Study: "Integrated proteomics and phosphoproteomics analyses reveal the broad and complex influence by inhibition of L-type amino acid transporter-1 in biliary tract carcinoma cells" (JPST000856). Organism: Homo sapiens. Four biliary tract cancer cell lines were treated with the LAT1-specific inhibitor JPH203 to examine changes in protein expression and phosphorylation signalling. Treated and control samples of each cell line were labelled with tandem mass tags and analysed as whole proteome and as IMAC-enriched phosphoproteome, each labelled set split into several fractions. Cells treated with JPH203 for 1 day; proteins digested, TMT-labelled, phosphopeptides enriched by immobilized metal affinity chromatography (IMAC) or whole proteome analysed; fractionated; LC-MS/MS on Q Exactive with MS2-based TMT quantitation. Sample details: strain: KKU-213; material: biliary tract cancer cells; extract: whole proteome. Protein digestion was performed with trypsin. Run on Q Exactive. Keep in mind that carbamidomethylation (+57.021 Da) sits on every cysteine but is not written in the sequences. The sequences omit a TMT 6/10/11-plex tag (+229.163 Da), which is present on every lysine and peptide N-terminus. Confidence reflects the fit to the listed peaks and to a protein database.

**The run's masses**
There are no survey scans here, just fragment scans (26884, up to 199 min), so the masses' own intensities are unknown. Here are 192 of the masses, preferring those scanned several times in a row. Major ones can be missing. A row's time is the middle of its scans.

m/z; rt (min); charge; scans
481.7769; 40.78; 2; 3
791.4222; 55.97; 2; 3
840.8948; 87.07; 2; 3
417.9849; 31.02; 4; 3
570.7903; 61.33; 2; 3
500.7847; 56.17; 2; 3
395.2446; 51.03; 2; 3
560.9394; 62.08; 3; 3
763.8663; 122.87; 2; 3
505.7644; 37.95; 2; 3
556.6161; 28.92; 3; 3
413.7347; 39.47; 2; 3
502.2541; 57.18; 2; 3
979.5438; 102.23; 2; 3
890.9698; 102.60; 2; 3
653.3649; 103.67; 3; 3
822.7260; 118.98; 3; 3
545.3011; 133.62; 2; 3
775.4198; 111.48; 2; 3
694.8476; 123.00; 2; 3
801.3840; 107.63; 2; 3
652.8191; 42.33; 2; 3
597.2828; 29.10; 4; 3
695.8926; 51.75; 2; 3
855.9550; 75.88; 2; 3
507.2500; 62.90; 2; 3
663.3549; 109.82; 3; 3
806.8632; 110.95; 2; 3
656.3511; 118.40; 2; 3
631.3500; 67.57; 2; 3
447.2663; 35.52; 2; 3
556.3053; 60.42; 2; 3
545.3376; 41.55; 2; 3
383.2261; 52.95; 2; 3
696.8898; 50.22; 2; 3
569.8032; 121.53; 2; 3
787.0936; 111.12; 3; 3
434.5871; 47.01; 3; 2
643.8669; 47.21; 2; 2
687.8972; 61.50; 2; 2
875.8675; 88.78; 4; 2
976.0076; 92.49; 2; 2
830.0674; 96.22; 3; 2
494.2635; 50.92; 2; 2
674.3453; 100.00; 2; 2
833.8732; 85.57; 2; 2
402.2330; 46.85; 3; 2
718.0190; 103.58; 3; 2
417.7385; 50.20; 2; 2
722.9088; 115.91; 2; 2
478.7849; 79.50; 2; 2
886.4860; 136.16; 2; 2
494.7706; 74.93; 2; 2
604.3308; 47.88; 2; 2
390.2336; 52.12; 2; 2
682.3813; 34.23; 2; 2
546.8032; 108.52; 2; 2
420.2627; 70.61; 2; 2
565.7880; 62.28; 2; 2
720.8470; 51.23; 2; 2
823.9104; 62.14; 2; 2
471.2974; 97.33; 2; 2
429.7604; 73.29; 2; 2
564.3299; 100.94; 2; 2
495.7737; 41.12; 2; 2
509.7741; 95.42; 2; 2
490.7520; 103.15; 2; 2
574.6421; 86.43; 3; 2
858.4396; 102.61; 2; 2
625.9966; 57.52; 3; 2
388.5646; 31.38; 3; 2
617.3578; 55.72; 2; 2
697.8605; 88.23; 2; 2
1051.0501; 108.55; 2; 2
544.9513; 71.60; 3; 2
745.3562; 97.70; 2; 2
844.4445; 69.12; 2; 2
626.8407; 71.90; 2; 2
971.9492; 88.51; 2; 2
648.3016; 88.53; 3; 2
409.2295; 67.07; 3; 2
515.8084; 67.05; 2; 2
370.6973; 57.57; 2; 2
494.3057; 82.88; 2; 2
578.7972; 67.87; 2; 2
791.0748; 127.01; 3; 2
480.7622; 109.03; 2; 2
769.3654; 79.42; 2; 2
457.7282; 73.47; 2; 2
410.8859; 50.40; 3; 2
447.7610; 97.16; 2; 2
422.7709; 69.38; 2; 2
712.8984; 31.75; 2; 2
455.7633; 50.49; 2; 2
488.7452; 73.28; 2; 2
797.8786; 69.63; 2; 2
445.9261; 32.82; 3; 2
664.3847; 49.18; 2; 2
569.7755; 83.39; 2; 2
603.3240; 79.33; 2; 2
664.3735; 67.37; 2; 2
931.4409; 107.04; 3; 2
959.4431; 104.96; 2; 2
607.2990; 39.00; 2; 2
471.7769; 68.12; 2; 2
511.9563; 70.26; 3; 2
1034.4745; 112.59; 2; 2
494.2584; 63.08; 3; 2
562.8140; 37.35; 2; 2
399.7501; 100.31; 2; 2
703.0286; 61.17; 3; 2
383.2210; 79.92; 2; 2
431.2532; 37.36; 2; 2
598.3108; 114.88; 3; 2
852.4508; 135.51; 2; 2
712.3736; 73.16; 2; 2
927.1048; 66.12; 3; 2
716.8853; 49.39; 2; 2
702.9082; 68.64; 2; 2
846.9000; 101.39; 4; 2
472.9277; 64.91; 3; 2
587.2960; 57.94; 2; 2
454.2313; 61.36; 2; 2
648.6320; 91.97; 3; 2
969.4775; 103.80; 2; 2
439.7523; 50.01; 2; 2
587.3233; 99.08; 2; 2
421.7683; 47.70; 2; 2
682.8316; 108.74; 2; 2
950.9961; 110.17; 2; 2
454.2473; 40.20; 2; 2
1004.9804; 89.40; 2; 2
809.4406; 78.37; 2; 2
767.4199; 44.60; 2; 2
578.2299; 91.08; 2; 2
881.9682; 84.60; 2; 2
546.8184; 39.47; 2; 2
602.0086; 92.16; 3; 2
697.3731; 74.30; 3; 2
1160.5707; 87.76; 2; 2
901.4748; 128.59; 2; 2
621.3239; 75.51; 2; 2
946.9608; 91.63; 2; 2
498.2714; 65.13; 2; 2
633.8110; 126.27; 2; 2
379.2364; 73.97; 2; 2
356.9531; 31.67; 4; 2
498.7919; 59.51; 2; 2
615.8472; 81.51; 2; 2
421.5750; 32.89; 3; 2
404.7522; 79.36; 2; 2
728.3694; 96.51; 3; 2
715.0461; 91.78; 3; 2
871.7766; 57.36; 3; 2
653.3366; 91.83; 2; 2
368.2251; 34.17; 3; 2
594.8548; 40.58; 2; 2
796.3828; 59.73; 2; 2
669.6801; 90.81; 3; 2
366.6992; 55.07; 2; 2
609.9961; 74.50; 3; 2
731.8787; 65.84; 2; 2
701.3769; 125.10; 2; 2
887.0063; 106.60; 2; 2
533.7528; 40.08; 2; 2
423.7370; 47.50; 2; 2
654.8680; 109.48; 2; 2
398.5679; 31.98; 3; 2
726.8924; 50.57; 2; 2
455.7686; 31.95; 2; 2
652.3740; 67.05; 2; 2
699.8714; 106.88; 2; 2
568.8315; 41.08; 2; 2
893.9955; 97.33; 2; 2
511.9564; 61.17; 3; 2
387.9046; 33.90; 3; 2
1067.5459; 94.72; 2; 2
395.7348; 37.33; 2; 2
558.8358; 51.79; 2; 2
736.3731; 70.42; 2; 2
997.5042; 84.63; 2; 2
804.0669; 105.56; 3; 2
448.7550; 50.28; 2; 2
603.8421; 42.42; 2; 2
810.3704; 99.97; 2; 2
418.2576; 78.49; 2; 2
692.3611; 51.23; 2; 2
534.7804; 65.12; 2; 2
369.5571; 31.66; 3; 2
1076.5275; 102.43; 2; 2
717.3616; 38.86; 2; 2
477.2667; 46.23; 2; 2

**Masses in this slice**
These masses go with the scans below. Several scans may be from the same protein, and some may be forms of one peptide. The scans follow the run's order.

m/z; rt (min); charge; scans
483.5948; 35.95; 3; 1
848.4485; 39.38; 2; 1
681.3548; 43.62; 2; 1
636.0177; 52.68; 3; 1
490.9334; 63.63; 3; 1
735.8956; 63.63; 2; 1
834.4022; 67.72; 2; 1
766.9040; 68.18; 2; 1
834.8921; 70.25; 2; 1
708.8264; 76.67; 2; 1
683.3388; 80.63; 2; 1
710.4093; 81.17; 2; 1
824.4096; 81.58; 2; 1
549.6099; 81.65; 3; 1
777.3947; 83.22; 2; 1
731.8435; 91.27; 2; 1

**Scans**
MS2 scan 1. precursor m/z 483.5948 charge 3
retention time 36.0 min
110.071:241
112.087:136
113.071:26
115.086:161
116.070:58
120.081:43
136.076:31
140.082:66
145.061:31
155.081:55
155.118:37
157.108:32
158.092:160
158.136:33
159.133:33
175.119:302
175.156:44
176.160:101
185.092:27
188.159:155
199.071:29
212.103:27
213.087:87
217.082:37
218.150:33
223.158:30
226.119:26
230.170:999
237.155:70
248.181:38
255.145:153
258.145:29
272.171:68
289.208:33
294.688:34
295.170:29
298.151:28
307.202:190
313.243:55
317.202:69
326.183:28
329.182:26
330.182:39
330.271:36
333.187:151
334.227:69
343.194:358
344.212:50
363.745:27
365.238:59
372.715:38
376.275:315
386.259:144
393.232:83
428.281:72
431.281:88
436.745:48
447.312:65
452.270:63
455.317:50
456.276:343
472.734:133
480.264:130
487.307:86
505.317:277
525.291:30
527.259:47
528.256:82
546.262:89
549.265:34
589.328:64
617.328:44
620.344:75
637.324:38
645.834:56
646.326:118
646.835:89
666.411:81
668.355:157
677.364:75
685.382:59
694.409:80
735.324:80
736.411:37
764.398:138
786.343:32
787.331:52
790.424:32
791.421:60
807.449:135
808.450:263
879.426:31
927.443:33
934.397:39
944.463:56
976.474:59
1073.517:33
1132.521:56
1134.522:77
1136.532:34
Matches:
* SRPN[+0.9840]SGDEK [very strong, 99%]
Peak annotations:
* 376.275 = y1 +K
* 505.317 = y2 +E
* 620.344 = y3 +D
* 677.364 = y4 +G
* 764.398 = y5 +S
* 879.426 = y6 +N[+0.9840]
* 976.474 = y7 +P
* 317.202 = b1 +S
* 237.155 = b2^2 +R
* 685.382 = b4 +PN[+0.9840]
* 343.194 = b4^2
* 944.463 = b7 +SGD
* 472.734 = b7^2
* 487.307 = y2-H2O
* 330.182 = y4-H2O^2
* 456.276 = b2-NH3
* 668.355 = b4-NH3
* 927.443 = b7-NH3
* 528.256 = b8-H2O^2
* 289.208 = a1
* 112.087 = imm(R-NH3)
* 230.170 = whole tag

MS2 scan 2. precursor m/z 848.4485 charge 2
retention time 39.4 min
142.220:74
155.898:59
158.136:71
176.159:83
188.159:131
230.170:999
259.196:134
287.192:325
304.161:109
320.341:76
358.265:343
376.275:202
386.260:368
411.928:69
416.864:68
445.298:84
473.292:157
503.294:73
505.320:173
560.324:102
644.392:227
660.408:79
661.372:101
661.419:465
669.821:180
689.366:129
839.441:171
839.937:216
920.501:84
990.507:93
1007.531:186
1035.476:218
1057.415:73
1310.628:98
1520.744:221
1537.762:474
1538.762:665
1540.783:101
Matches:
* GVSSESSGDREK [very strong, 99%]
Peak annotations:
* 376.275 = y1 +K
* 505.320 = y2 +E
* 661.419 = y3 +R
* 920.501 = y6 +SGD
* 1007.531 = y7 +S
* 1310.628 = y10 +SSE
* 287.192 = b1 +G
* 386.260 = b2 +V
* 473.292 = b3 +S
* 560.324 = b4 +S
* 689.366 = b5 +E
* 1035.476 = b9
* 644.392 = y3-NH3
* 990.507 = y7-NH3
* 259.196 = a1
* 358.265 = a2
* 445.298 = a3
* 661.372 = a5
* 839.441 = precursor-H2O^2
* 839.937 = precursor-NH3^2
* 230.170 = whole tag

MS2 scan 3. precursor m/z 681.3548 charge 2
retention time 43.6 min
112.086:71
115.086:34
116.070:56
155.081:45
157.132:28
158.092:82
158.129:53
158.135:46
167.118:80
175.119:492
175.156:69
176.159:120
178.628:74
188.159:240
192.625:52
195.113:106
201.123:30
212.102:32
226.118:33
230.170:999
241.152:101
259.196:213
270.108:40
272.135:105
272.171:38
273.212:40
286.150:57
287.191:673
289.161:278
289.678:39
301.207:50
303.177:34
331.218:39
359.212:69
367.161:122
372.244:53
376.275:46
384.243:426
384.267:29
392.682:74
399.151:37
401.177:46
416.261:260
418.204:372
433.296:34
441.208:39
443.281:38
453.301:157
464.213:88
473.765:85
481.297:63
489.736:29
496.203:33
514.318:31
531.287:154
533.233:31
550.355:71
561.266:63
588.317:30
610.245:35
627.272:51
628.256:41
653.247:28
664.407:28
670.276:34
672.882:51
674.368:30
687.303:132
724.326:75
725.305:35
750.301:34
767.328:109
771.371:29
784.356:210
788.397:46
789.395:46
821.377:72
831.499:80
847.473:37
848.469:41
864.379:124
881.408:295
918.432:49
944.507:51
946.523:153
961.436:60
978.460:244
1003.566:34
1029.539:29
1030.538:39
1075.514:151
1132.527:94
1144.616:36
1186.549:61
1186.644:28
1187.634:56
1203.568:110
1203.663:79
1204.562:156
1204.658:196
Matches:
* GPPPPPGDENR [very strong, 99%]
Peak annotations:
* 175.119 = y1 +R
* 289.161 = y2 +N
* 418.204 = y3 +E
* 533.233 = y4 +D
* 687.303 = y6 +PG
* 784.356 = y7 +P
* 392.682 = y7^2
* 881.408 = y8 +P
* 441.208 = y8^2
* 978.460 = y9 +P
* 489.736 = y9^2
* 1075.514 = y10 +P
* 287.191 = b1 +G
* 384.243 = b2 +P
* 481.297 = b3 +P
* 944.507 = b8
* 158.092 = y1-NH3
* 272.135 = y2-NH3
* 401.177 = y3-NH3
* 670.276 = y6-NH3
* 767.328 = y7-NH3
* 864.379 = y8-NH3
* 961.436 = y9-NH3
* 259.196 = a1
* 453.301 = a3
* 155.081 = internal PG
* 167.118 = internal PP-CO
* 195.113 = internal PP
* 270.108 = internal PGD
* 367.161 = internal PPGD
* 399.151 = internal PGDE
* 464.213 = internal PPPGD
* 496.203 = internal PPGDE
* 561.266 = internal PPPPGD
* 610.245 = internal PPGDEN
* 112.086 = imm(R-NH3)
* 230.170 = whole tag
Further peaks fit a co-eluting peptide: EKDDIQR, 2+, precursor 681.39. Ions: y2 303.177, y3 416.261, y4 531.287, b3 831.499, b4 946.523, y6 1003.566

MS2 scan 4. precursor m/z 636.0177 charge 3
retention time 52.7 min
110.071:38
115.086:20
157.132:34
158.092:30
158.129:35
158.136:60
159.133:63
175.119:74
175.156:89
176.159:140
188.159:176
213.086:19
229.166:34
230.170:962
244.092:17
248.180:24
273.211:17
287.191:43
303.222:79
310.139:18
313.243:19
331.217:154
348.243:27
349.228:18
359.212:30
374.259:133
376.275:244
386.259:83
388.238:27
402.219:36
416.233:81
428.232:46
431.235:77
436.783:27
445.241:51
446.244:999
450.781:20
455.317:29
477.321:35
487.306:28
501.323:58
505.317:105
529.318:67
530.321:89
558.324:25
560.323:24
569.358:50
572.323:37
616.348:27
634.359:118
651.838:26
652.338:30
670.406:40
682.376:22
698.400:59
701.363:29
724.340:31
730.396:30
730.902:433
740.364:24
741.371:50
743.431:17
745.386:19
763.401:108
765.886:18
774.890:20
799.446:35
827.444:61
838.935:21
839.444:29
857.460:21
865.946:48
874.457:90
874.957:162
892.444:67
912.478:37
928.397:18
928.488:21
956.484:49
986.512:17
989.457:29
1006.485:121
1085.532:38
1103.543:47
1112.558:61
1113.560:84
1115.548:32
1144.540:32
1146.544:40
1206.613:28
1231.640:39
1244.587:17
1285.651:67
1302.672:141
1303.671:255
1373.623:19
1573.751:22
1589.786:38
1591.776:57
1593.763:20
Matches:
* TDPKNEEEEK [very strong, 99%]
Peak annotations:
* 376.275 = y1 +K
* 505.317 = y2 +E
* 634.359 = y3 +E
* 763.401 = y4 +E
* 892.444 = y5 +E
* 1006.485 = y6 +N
* 682.376 = y7^2 +K
* 730.902 = y8^2 +P
* 331.217 = b1 +T
* 446.244 = b2 +D
* 450.781 = b4^2 +PK
* 572.323 = b6^2 +NE
* 701.363 = b8^2 +EE
* 765.886 = b9^2 +E
* 487.306 = y2-H2O
* 616.348 = y3-H2O
* 745.386 = y4-H2O
* 989.457 = y6-NH3
* 428.232 = b2-H2O
* 303.222 = a1
* 569.358 = internal PKN
* 698.400 = internal PKNE
* 730.396 = internal KNEE
* 827.444 = internal PKNEE
* 956.484 = internal PKNEEE
* 230.170 = whole tag

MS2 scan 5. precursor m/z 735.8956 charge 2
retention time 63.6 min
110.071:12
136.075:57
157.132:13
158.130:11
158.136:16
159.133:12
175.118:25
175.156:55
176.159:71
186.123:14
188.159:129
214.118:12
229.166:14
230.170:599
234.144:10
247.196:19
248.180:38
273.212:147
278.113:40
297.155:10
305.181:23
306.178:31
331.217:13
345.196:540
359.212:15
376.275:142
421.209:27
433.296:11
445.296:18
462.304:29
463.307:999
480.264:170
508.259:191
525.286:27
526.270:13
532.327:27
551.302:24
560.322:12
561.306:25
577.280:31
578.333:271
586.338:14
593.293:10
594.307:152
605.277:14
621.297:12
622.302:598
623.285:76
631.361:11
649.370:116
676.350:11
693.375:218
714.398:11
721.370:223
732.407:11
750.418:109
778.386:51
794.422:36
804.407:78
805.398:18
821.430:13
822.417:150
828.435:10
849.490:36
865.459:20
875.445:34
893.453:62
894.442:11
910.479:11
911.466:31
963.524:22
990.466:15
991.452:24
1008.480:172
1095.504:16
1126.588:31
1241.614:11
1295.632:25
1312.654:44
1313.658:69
Matches:
* DYNVTAN[+0.9840]SK [very strong, 99%]
Peak annotations:
* 376.275 = y1 +K
* 463.307 = y2 +S
* 578.333 = y3 +N[+0.9840]
* 649.370 = y4 +A
* 750.418 = y5 +T
* 849.490 = y6 +V
* 963.524 = y7 +N
* 1126.588 = y8 +Y
* 345.196 = b1 +D
* 508.259 = b2 +Y
* 622.302 = b3 +N
* 721.370 = b4 +V
* 822.417 = b5 +T
* 893.453 = b6 +A
* 1008.480 = b7 +N[+0.9840]
* 1095.504 = b8 +S
* 445.296 = y2-H2O
* 560.322 = y3-H2O
* 561.306 = y3-NH3
* 631.361 = y4-H2O
* 732.407 = y5-H2O
* 605.277 = b3-NH3
* 804.407 = b5-H2O
* 805.398 = b5-NH3
* 875.445 = b6-H2O
* 990.466 = b7-H2O
* 991.452 = b7-NH3
* 480.264 = a2
* 594.307 = a3
* 693.375 = a4
* 794.422 = a5
* 865.459 = a6
* 186.123 = internal NV-CO
* 214.118 = internal NV
* 278.113 = internal YN
* 136.075 = imm(Y)
* 230.170 = whole tag

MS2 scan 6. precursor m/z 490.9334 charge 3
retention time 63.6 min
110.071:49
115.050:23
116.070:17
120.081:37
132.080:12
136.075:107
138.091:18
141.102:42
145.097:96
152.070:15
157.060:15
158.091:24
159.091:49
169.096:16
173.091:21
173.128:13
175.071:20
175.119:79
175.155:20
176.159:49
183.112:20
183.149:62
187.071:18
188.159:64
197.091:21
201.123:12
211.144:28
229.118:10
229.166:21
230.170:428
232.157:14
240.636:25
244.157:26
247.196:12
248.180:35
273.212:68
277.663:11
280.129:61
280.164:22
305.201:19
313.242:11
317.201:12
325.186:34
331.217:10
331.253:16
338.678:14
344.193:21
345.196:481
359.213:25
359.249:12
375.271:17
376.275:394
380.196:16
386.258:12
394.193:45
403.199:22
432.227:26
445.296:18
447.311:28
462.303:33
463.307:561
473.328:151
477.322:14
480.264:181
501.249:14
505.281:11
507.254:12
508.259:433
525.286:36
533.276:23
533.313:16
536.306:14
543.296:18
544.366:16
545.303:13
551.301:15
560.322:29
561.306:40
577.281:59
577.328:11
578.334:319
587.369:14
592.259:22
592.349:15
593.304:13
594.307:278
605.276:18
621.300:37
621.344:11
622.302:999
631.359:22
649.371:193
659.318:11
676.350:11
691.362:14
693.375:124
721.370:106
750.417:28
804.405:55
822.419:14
Same neutral mass as scan 5, in a different charge state and at about the same time. The peaks in common include that scan's b3, b4, b5, y1, y2, y3, y4 and y5.
Matches:
* DYNVTAN[+0.9840]SK [very strong, 99%]
Peak annotations:
* 376.275 = y1 +K
* 463.307 = y2 +S
* 232.157 = y2^2
* 578.334 = y3 +N[+0.9840]
* 649.371 = y4 +A
* 325.186 = y4^2
* 750.417 = y5 +T
* 345.196 = b1 +D
* 508.259 = b2 +Y
* 622.302 = b3 +N
* 721.370 = b4 +V
* 822.419 = b5 +T
* 359.249 = y1-NH3
* 445.296 = y2-H2O
* 560.322 = y3-H2O
* 561.306 = y3-NH3
* 631.359 = y4-H2O
* 605.276 = b3-NH3
* 804.405 = b5-H2O
* 317.201 = a1
* 480.264 = a2
* 594.307 = a3
* 693.375 = a4
* 145.097 = internal TA-CO
* 173.091 = internal TA
* 173.128 = internal VT-CO
* 183.112 = internal VT-H2O
* 187.071 = internal AN[+0.9840]
* 201.123 = internal VT
* 136.075 = imm(Y)
* 230.170 = whole tag

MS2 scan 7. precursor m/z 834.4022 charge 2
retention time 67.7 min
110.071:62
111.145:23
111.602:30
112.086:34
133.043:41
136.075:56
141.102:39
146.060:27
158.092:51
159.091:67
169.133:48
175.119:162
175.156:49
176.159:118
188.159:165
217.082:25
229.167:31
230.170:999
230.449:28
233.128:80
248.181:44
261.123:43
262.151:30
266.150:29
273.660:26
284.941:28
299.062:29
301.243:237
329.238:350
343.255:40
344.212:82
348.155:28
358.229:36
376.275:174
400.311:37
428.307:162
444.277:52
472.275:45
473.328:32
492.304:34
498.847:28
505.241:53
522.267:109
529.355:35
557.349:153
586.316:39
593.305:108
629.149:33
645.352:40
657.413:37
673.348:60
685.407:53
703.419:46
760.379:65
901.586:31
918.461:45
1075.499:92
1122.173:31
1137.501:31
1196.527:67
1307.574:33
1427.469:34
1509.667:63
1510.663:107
Matches:
* NQGGSSWEAPYSR [very strong, 99%]
Peak annotations:
* 175.119 = y1 +R
* 262.151 = y2 +S
* 522.267 = y4 +PY
* 593.305 = y5 +A
* 1196.527 = y11
* 344.212 = b1 +N
* 472.275 = b2 +Q
* 586.316 = b4 +GG
* 673.348 = b5 +S
* 760.379 = b6 +S
* 1075.499 = b8 +WE
* 158.092 = y1-NH3
* 505.241 = y4-NH3
* 1307.574 = y12-NH3
* 444.277 = a2
* 645.352 = a5
* 348.155 = internal PYS
* 112.086 = imm(R-NH3)
* 136.075 = imm(Y)
* 159.091 = imm(W)
* 230.170 = whole tag

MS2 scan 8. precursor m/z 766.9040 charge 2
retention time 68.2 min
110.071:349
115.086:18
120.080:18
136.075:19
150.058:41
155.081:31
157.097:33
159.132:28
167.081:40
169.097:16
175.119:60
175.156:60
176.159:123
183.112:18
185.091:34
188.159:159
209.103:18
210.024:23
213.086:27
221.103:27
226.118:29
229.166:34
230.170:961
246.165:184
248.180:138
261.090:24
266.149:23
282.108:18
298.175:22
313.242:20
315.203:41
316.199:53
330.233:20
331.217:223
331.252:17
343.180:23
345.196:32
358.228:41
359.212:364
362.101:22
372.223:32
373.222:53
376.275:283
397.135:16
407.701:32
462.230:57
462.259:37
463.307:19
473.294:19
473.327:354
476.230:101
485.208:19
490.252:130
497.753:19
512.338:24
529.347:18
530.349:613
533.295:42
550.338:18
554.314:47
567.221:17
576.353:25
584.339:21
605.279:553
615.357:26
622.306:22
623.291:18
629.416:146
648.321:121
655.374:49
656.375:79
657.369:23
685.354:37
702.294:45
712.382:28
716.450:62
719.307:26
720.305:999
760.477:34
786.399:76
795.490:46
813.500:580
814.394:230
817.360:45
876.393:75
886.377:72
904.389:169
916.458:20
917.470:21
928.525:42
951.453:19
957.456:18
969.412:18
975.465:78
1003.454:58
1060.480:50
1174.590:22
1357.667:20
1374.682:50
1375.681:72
Matches:
* EMDDPSVGPK [very strong, 99%]
Peak annotations:
* 376.275 = y1 +K
* 473.327 = y2 +P
* 530.349 = y3 +G
* 629.416 = y4 +V
* 716.450 = y5 +S
* 813.500 = y6 +P
* 928.525 = y7 +D
* 1174.590 = y9 +MD
* 359.212 = b1 +E
* 490.252 = b2 +M
* 605.279 = b3 +D
* 720.305 = b4 +D
* 817.360 = b5 +P
* 904.389 = b6 +S
* 1003.454 = b7 +V
* 1060.480 = b8 +G
* 512.338 = y3-H2O
* 795.490 = y6-H2O
* 702.294 = b4-H2O
* 886.377 = b6-H2O
* 331.217 = a1
* 462.259 = a2
* 876.393 = a6
* 975.465 = a7
* 155.081 = internal GP
* 157.097 = internal VG
* 167.081 = internal PS-H2O
* 185.091 = internal PS
* 213.086 = internal DP
* 362.101 = internal MDD
* 230.170 = whole tag

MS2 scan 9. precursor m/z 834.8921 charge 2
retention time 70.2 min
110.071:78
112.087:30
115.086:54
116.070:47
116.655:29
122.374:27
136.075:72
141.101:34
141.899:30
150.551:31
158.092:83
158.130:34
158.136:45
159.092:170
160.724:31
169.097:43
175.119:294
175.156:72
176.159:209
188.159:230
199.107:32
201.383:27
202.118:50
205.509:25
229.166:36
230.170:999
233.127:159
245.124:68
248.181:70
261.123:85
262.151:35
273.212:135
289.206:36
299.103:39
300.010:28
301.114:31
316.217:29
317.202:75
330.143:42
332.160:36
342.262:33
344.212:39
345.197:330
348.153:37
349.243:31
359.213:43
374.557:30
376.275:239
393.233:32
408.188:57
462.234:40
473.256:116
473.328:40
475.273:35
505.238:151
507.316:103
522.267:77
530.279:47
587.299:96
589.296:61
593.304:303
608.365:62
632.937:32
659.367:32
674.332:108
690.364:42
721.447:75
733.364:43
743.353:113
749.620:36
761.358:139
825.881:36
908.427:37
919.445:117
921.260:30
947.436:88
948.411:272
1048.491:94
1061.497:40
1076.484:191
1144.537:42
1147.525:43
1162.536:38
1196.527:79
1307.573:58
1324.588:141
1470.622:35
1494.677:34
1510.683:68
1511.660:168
Against scan 7, this peptide measures about 0.98 Da heavier. Shared peaks include that scan's y1, y2, y4, y5 and y11. Shifted by that mass: that scan's b1 to 345.197, b2 to 473.256, b4 to 587.299, b5 to 674.332, b6 to 761.358.
Matches:
* N[+0.9840]QGGSSWEAPYSR [very strong, 99%]
Peak annotations:
* 175.119 = y1 +R
* 262.151 = y2 +S
* 522.267 = y4 +PY
* 593.304 = y5 +A
* 908.427 = y7 +WE
* 1196.527 = y11
* 1324.588 = y12 +Q
* 345.197 = b1 +N[+0.9840]
* 473.256 = b2 +Q
* 530.279 = b3 +G
* 587.299 = b4 +G
* 674.332 = b5 +S
* 761.358 = b6 +S
* 947.436 = b7 +W
* 1076.484 = b8 +E
* 1147.525 = b9 +A
* 1494.677 = b12 +PYS
* 158.092 = y1-NH3
* 245.124 = y2-NH3
* 408.188 = y3-NH3
* 505.238 = y4-NH3
* 1307.573 = y12-NH3
* 743.353 = b6-H2O
* 317.202 = a1
* 733.364 = a6
* 919.445 = a7
* 1048.491 = a8
* 825.881 = precursor-H2O^2
* 330.143 = internal QGGS
* 332.160 = internal APY
* 348.153 = internal PYS
* 112.087 = imm(R-NH3)
* 136.075 = imm(Y)
* 159.092 = imm(W)
* 230.170 = whole tag

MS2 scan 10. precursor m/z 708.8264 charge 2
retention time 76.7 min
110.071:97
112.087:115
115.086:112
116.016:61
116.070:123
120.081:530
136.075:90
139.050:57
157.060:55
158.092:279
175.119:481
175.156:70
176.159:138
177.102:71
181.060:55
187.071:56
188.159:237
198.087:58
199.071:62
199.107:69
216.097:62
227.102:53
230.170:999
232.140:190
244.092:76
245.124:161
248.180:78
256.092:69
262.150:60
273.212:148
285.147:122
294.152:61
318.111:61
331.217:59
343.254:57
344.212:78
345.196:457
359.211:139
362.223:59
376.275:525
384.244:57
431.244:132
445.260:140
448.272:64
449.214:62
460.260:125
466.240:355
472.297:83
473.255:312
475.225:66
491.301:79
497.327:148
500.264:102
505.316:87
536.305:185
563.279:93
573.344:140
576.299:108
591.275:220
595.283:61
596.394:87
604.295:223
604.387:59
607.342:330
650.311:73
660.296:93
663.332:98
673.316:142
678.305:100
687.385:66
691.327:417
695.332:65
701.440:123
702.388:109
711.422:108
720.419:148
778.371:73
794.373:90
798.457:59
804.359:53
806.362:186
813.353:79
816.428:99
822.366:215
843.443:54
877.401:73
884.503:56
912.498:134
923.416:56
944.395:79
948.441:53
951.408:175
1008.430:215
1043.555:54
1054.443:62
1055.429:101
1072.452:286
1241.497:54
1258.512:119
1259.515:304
Matches:
* DQMSMEGFSR [very strong, 99%]
Peak annotations:
* 175.119 = y1 +R
* 262.150 = y2 +S
* 466.240 = y4 +GF
* 595.283 = y5 +E
* 813.353 = y7 +SM
* 944.395 = y8 +M
* 1072.452 = y9 +Q
* 345.196 = b1 +D
* 473.255 = b2 +Q
* 604.295 = b3 +M
* 691.327 = b4 +S
* 822.366 = b5 +M
* 951.408 = b6 +E
* 1008.430 = b7 +G
* 158.092 = y1-NH3
* 245.124 = y2-NH3
* 449.214 = y4-NH3
* 1054.443 = y9-H2O
* 1055.429 = y9-NH3
* 673.316 = b4-H2O
* 804.359 = b5-H2O
* 445.260 = a2
* 576.299 = a3
* 663.332 = a4
* 794.373 = a5
* 923.416 = a6
* 318.111 = internal MEG
* 112.087 = imm(R-NH3)
* 120.081 = imm(F)
* 230.170 = whole tag

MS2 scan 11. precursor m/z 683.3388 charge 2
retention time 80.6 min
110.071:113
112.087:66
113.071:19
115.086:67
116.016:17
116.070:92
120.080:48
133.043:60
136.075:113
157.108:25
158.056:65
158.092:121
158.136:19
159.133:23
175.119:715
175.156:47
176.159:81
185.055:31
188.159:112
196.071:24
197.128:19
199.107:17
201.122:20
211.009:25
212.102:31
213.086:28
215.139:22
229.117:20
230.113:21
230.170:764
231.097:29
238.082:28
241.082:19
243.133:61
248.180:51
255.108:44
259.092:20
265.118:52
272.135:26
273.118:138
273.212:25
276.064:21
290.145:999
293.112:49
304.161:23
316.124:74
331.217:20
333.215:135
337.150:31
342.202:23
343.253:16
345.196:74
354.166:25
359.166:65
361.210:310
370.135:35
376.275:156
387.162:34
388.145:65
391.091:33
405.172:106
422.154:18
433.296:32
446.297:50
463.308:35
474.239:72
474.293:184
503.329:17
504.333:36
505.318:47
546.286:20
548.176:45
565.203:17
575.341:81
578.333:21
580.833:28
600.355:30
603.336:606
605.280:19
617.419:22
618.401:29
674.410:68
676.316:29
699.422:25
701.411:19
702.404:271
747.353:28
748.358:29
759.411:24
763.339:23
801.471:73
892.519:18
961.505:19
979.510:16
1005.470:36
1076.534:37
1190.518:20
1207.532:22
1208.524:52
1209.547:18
Matches:
* MIEVVCN[+0.9840]DR [very strong, 99%]
Peak annotations:
* 175.119 = y1 +R
* 290.145 = y2 +D
* 405.172 = y3 +N[+0.9840]
* 565.203 = y4 +C
* 763.339 = y6 +VV
* 1005.470 = y8 +IE
* 361.210 = b1 +M
* 474.293 = b2 +I
* 603.336 = b3 +E
* 702.404 = b4 +V
* 801.471 = b5 +V
* 961.505 = b6 +C
* 1076.534 = b7 +N[+0.9840]
* 157.108 = y1-H2O
* 158.092 = y1-NH3
* 272.135 = y2-H2O
* 273.118 = y2-NH3
* 387.162 = y3-H2O
* 388.145 = y3-NH3
* 548.176 = y4-NH3
* 333.215 = a1
* 446.297 = a2
* 575.341 = a3
* 674.410 = a4
* 201.122 = internal EV-CO
* 215.139 = internal IE-CO
* 229.117 = internal EV
* 243.133 = internal IE
* 276.064 = internal CN[+0.9840]
* 342.202 = internal IEV
* 391.091 = internal CN[+0.9840]D
* 112.087 = imm(R-NH3)
* 133.043 = imm(C(cam))
* 230.170 = whole tag

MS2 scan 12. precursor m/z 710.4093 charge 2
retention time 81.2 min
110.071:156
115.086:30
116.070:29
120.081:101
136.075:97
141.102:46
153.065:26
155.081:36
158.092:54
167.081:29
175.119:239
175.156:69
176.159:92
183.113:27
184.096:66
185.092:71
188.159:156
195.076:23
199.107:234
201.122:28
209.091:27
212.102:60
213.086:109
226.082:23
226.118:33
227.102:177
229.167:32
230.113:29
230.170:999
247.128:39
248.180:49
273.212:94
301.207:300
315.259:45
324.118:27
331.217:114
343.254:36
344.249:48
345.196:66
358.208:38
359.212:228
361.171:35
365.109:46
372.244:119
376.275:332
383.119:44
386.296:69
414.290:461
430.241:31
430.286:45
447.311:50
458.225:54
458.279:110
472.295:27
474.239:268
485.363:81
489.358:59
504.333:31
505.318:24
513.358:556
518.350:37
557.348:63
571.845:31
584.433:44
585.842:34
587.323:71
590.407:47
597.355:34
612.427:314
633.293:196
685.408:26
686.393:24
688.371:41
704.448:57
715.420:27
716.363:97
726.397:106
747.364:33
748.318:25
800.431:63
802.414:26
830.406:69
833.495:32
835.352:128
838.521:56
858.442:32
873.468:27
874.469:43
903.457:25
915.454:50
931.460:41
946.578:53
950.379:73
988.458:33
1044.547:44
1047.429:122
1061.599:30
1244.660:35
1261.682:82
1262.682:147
Matches:
* EDLENTLK [very strong, 99%]
Peak annotations:
* 376.275 = y1 +K
* 489.358 = y2 +L
* 590.407 = y3 +T
* 704.448 = y4 +N
* 833.495 = y5 +E
* 946.578 = y6 +L
* 1061.599 = y7 +D
* 359.212 = b1 +E
* 474.239 = b2 +D
* 587.323 = b3 +L
* 716.363 = b4 +E
* 830.406 = b5 +N
* 931.460 = b6 +T
* 1044.547 = b7 +L
* 331.217 = a1
* 688.371 = a4
* 802.414 = a5
* 903.457 = a6
* 230.170 = whole tag

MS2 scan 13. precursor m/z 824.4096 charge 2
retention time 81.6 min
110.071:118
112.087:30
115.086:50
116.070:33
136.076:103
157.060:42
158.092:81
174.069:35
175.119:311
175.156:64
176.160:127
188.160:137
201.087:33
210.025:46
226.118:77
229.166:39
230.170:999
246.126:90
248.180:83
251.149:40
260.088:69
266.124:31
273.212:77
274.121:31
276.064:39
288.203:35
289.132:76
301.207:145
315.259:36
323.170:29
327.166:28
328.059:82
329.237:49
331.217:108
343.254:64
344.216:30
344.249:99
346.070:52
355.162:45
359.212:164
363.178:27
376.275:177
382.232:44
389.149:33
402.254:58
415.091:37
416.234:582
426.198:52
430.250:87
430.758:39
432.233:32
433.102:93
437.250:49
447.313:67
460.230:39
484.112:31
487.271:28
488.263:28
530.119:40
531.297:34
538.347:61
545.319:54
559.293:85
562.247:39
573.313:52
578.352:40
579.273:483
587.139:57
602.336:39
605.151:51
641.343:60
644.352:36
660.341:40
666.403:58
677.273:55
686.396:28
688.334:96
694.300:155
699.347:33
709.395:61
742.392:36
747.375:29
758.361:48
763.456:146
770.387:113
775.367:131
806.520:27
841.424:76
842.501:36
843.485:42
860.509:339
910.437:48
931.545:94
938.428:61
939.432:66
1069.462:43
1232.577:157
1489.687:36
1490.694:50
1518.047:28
Matches:
* EAEESYMMAK via the M+1 peak [strong, 90%]
Peak annotations:
* 376.275 = y1 +K
* 447.313 = y2 +A
* 578.352 = y3 +M
* 709.395 = y4 +M
* 359.212 = b1 +E
* 430.250 = b2 +A
* 559.293 = b3 +E
* 688.334 = b4 +E
* 775.367 = b5 +S
* 938.428 = b6 +Y
* 1069.462 = b7 +M
* 331.217 = a1
* 402.254 = a2
* 531.297 = a3
* 660.341 = a4
* 747.375 = a5
* 910.437 = a6
* 136.076 = imm(Y)
* 230.170 = whole tag
* 939.432 = b6 iso1

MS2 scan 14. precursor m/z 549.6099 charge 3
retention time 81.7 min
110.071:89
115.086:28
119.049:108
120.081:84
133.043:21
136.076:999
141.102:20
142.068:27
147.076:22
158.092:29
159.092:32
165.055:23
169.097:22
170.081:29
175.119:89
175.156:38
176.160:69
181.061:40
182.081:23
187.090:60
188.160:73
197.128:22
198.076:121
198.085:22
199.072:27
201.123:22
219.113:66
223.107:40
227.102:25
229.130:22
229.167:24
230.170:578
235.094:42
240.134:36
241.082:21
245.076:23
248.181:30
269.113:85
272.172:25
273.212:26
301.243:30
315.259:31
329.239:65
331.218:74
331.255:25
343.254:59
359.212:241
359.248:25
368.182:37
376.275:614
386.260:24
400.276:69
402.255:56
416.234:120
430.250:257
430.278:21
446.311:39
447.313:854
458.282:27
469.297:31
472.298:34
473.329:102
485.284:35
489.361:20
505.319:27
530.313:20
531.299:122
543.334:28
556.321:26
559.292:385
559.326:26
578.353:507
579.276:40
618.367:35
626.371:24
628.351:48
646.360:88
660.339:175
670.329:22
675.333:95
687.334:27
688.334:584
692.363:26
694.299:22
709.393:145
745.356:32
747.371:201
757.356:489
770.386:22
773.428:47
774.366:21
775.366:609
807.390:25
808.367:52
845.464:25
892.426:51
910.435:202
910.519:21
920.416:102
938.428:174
Matches:
* EAEESYMMAK [very strong, 99%]
Peak annotations:
* 376.275 = y1 +K
* 447.313 = y2 +A
* 578.353 = y3 +M
* 709.393 = y4 +M
* 359.212 = b1 +E
* 430.250 = b2 +A
* 559.292 = b3 +E
* 688.334 = b4 +E
* 775.366 = b5 +S
* 938.428 = b6 +Y
* 359.248 = y1-NH3
* 692.363 = y4-NH3
* 670.329 = b4-H2O
* 757.356 = b5-H2O
* 920.416 = b6-H2O
* 331.218 = a1
* 402.255 = a2
* 531.299 = a3
* 660.339 = a4
* 747.371 = a5
* 910.435 = a6
* 136.076 = imm(Y)
* 230.170 = whole tag

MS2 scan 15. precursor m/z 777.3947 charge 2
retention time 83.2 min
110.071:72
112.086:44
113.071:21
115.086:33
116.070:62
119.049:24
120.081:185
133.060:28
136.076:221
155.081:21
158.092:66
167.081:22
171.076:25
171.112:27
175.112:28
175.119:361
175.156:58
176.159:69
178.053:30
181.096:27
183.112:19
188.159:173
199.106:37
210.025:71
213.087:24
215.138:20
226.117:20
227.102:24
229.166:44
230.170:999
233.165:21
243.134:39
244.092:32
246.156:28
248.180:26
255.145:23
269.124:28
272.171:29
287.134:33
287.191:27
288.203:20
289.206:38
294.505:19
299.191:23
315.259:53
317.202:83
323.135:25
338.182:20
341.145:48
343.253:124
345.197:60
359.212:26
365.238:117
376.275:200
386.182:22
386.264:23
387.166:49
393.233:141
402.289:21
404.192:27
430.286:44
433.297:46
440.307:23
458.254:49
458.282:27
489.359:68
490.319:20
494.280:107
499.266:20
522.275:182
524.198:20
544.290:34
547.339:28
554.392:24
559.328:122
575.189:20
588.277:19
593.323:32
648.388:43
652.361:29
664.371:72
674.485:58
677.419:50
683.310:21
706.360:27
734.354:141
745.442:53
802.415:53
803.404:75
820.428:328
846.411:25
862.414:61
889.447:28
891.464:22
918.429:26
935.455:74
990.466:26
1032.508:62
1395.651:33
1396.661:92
Matches:
* YEPN[+0.9840]QQFLER [very strong, 99%]
Peak annotations:
* 175.119 = y1 +R
* 820.428 = y6
* 935.455 = y7 +N[+0.9840]
* 1032.508 = y8 +P
* 393.233 = b1 +Y
* 522.275 = b2 +E
* 734.354 = b4 +PN[+0.9840]
* 862.414 = b5 +Q
* 990.466 = b6 +Q
* 158.092 = y1-NH3
* 287.134 = y2-NH3
* 802.415 = y6-H2O
* 803.404 = y6-NH3
* 918.429 = y7-NH3
* 365.238 = a1
* 494.280 = a2
* 706.360 = a4
* 341.145 = internal PN[+0.9840]Q
* 404.192 = internal QQF
* 112.086 = imm(R-NH3)
* 120.081 = imm(F)
* 136.076 = imm(Y)
* 230.170 = whole tag

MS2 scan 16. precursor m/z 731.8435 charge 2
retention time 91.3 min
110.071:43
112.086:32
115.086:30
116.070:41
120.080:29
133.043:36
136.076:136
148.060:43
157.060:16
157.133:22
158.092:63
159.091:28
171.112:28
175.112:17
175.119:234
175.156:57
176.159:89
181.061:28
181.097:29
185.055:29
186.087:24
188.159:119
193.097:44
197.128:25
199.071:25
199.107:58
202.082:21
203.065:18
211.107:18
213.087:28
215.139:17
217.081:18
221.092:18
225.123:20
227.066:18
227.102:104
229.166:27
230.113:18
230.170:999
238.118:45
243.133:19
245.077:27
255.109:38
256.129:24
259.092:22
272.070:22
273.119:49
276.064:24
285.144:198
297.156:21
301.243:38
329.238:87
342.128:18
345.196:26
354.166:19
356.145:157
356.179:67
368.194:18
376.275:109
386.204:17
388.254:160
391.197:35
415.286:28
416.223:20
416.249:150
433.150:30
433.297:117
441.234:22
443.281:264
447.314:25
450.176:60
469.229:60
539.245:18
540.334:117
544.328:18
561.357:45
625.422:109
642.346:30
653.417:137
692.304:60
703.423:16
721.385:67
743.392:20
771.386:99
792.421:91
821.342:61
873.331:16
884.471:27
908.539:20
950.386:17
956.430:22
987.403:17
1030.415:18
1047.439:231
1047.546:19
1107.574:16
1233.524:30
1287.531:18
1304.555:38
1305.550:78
Matches:
* WPEELECDR [very strong, 99%]
Peak annotations:
* 175.119 = y1 +R
* 450.176 = y3 +CD
* 692.304 = y5 +LE
* 821.342 = y6 +E
* 950.386 = y7 +E
* 1047.439 = y8 +P
* 416.249 = b1 +W
* 642.346 = b3 +PE
* 771.386 = b4 +E
* 884.471 = b5 +L
* 158.092 = y1-NH3
* 273.119 = y2-NH3
* 433.150 = y3-NH3
* 1030.415 = y8-NH3
* 388.254 = a1
* 743.392 = a4
* 356.145 = internal PEE
* 469.229 = internal PEEL
* 112.086 = imm(R-NH3)
* 133.043 = imm(C(cam))
* 159.091 = imm(W)
* 230.170 = whole tag

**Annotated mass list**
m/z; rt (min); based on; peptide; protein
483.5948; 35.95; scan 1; SRPN[+0.9840]SGDEK; GLYR1
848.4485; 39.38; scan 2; GVSSESSGDREK; SF3B2
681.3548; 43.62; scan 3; GPPPPPGDENR; SF3B2
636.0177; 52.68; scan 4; TDPKNEEEEK; ZNF326
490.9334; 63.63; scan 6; DYNVTAN[+0.9840]SK; LDHA
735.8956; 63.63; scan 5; DYNVTAN[+0.9840]SK; LDHA
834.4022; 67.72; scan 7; NQGGSSWEAPYSR; ZNF326
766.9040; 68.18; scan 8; EMDDPSVGPK; SF3B2
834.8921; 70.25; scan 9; N[+0.9840]QGGSSWEAPYSR; ZNF326
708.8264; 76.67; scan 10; DQMSMEGFSR; PLCB3
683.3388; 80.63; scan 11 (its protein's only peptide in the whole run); MIEVVCN[+0.9840]DR; UBL5 (rests on one peptide)
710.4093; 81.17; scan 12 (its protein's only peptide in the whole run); EDLENTLK; AXL (rests on one peptide)
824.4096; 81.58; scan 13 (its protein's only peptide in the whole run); EAEESYMMAK via the M+1 peak; TMTC3 (rests on one peptide)
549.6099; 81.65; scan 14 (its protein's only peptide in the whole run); EAEESYMMAK; TMTC3 (rests on one peptide)
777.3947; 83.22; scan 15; YEPN[+0.9840]QQFLER; PLCB3
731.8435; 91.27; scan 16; WPEELECDR; FZD6

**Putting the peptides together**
- Scans 2, 3 and 8: 3 peptides of Splicing factor 3B subunit 2 (SF3B2, Q13435). These scans cover residues 248-268 and 341-352 of its 895 residues.
- Scans 4, 7 and 9: 2 peptides of DBIRD complex subunit ZNF326 (ZNF326, Q5BKZ1). These scans cover residues 126-138 and 274-283 of its 582 residues.
- Scans 10 and 15: 2 peptides of 1-phosphatidylinositol 4,5-bisphosphate phosphodiesterase beta-3 (PLCB3, Q01970). These scans cover residues 279-298 of its 1234 residues.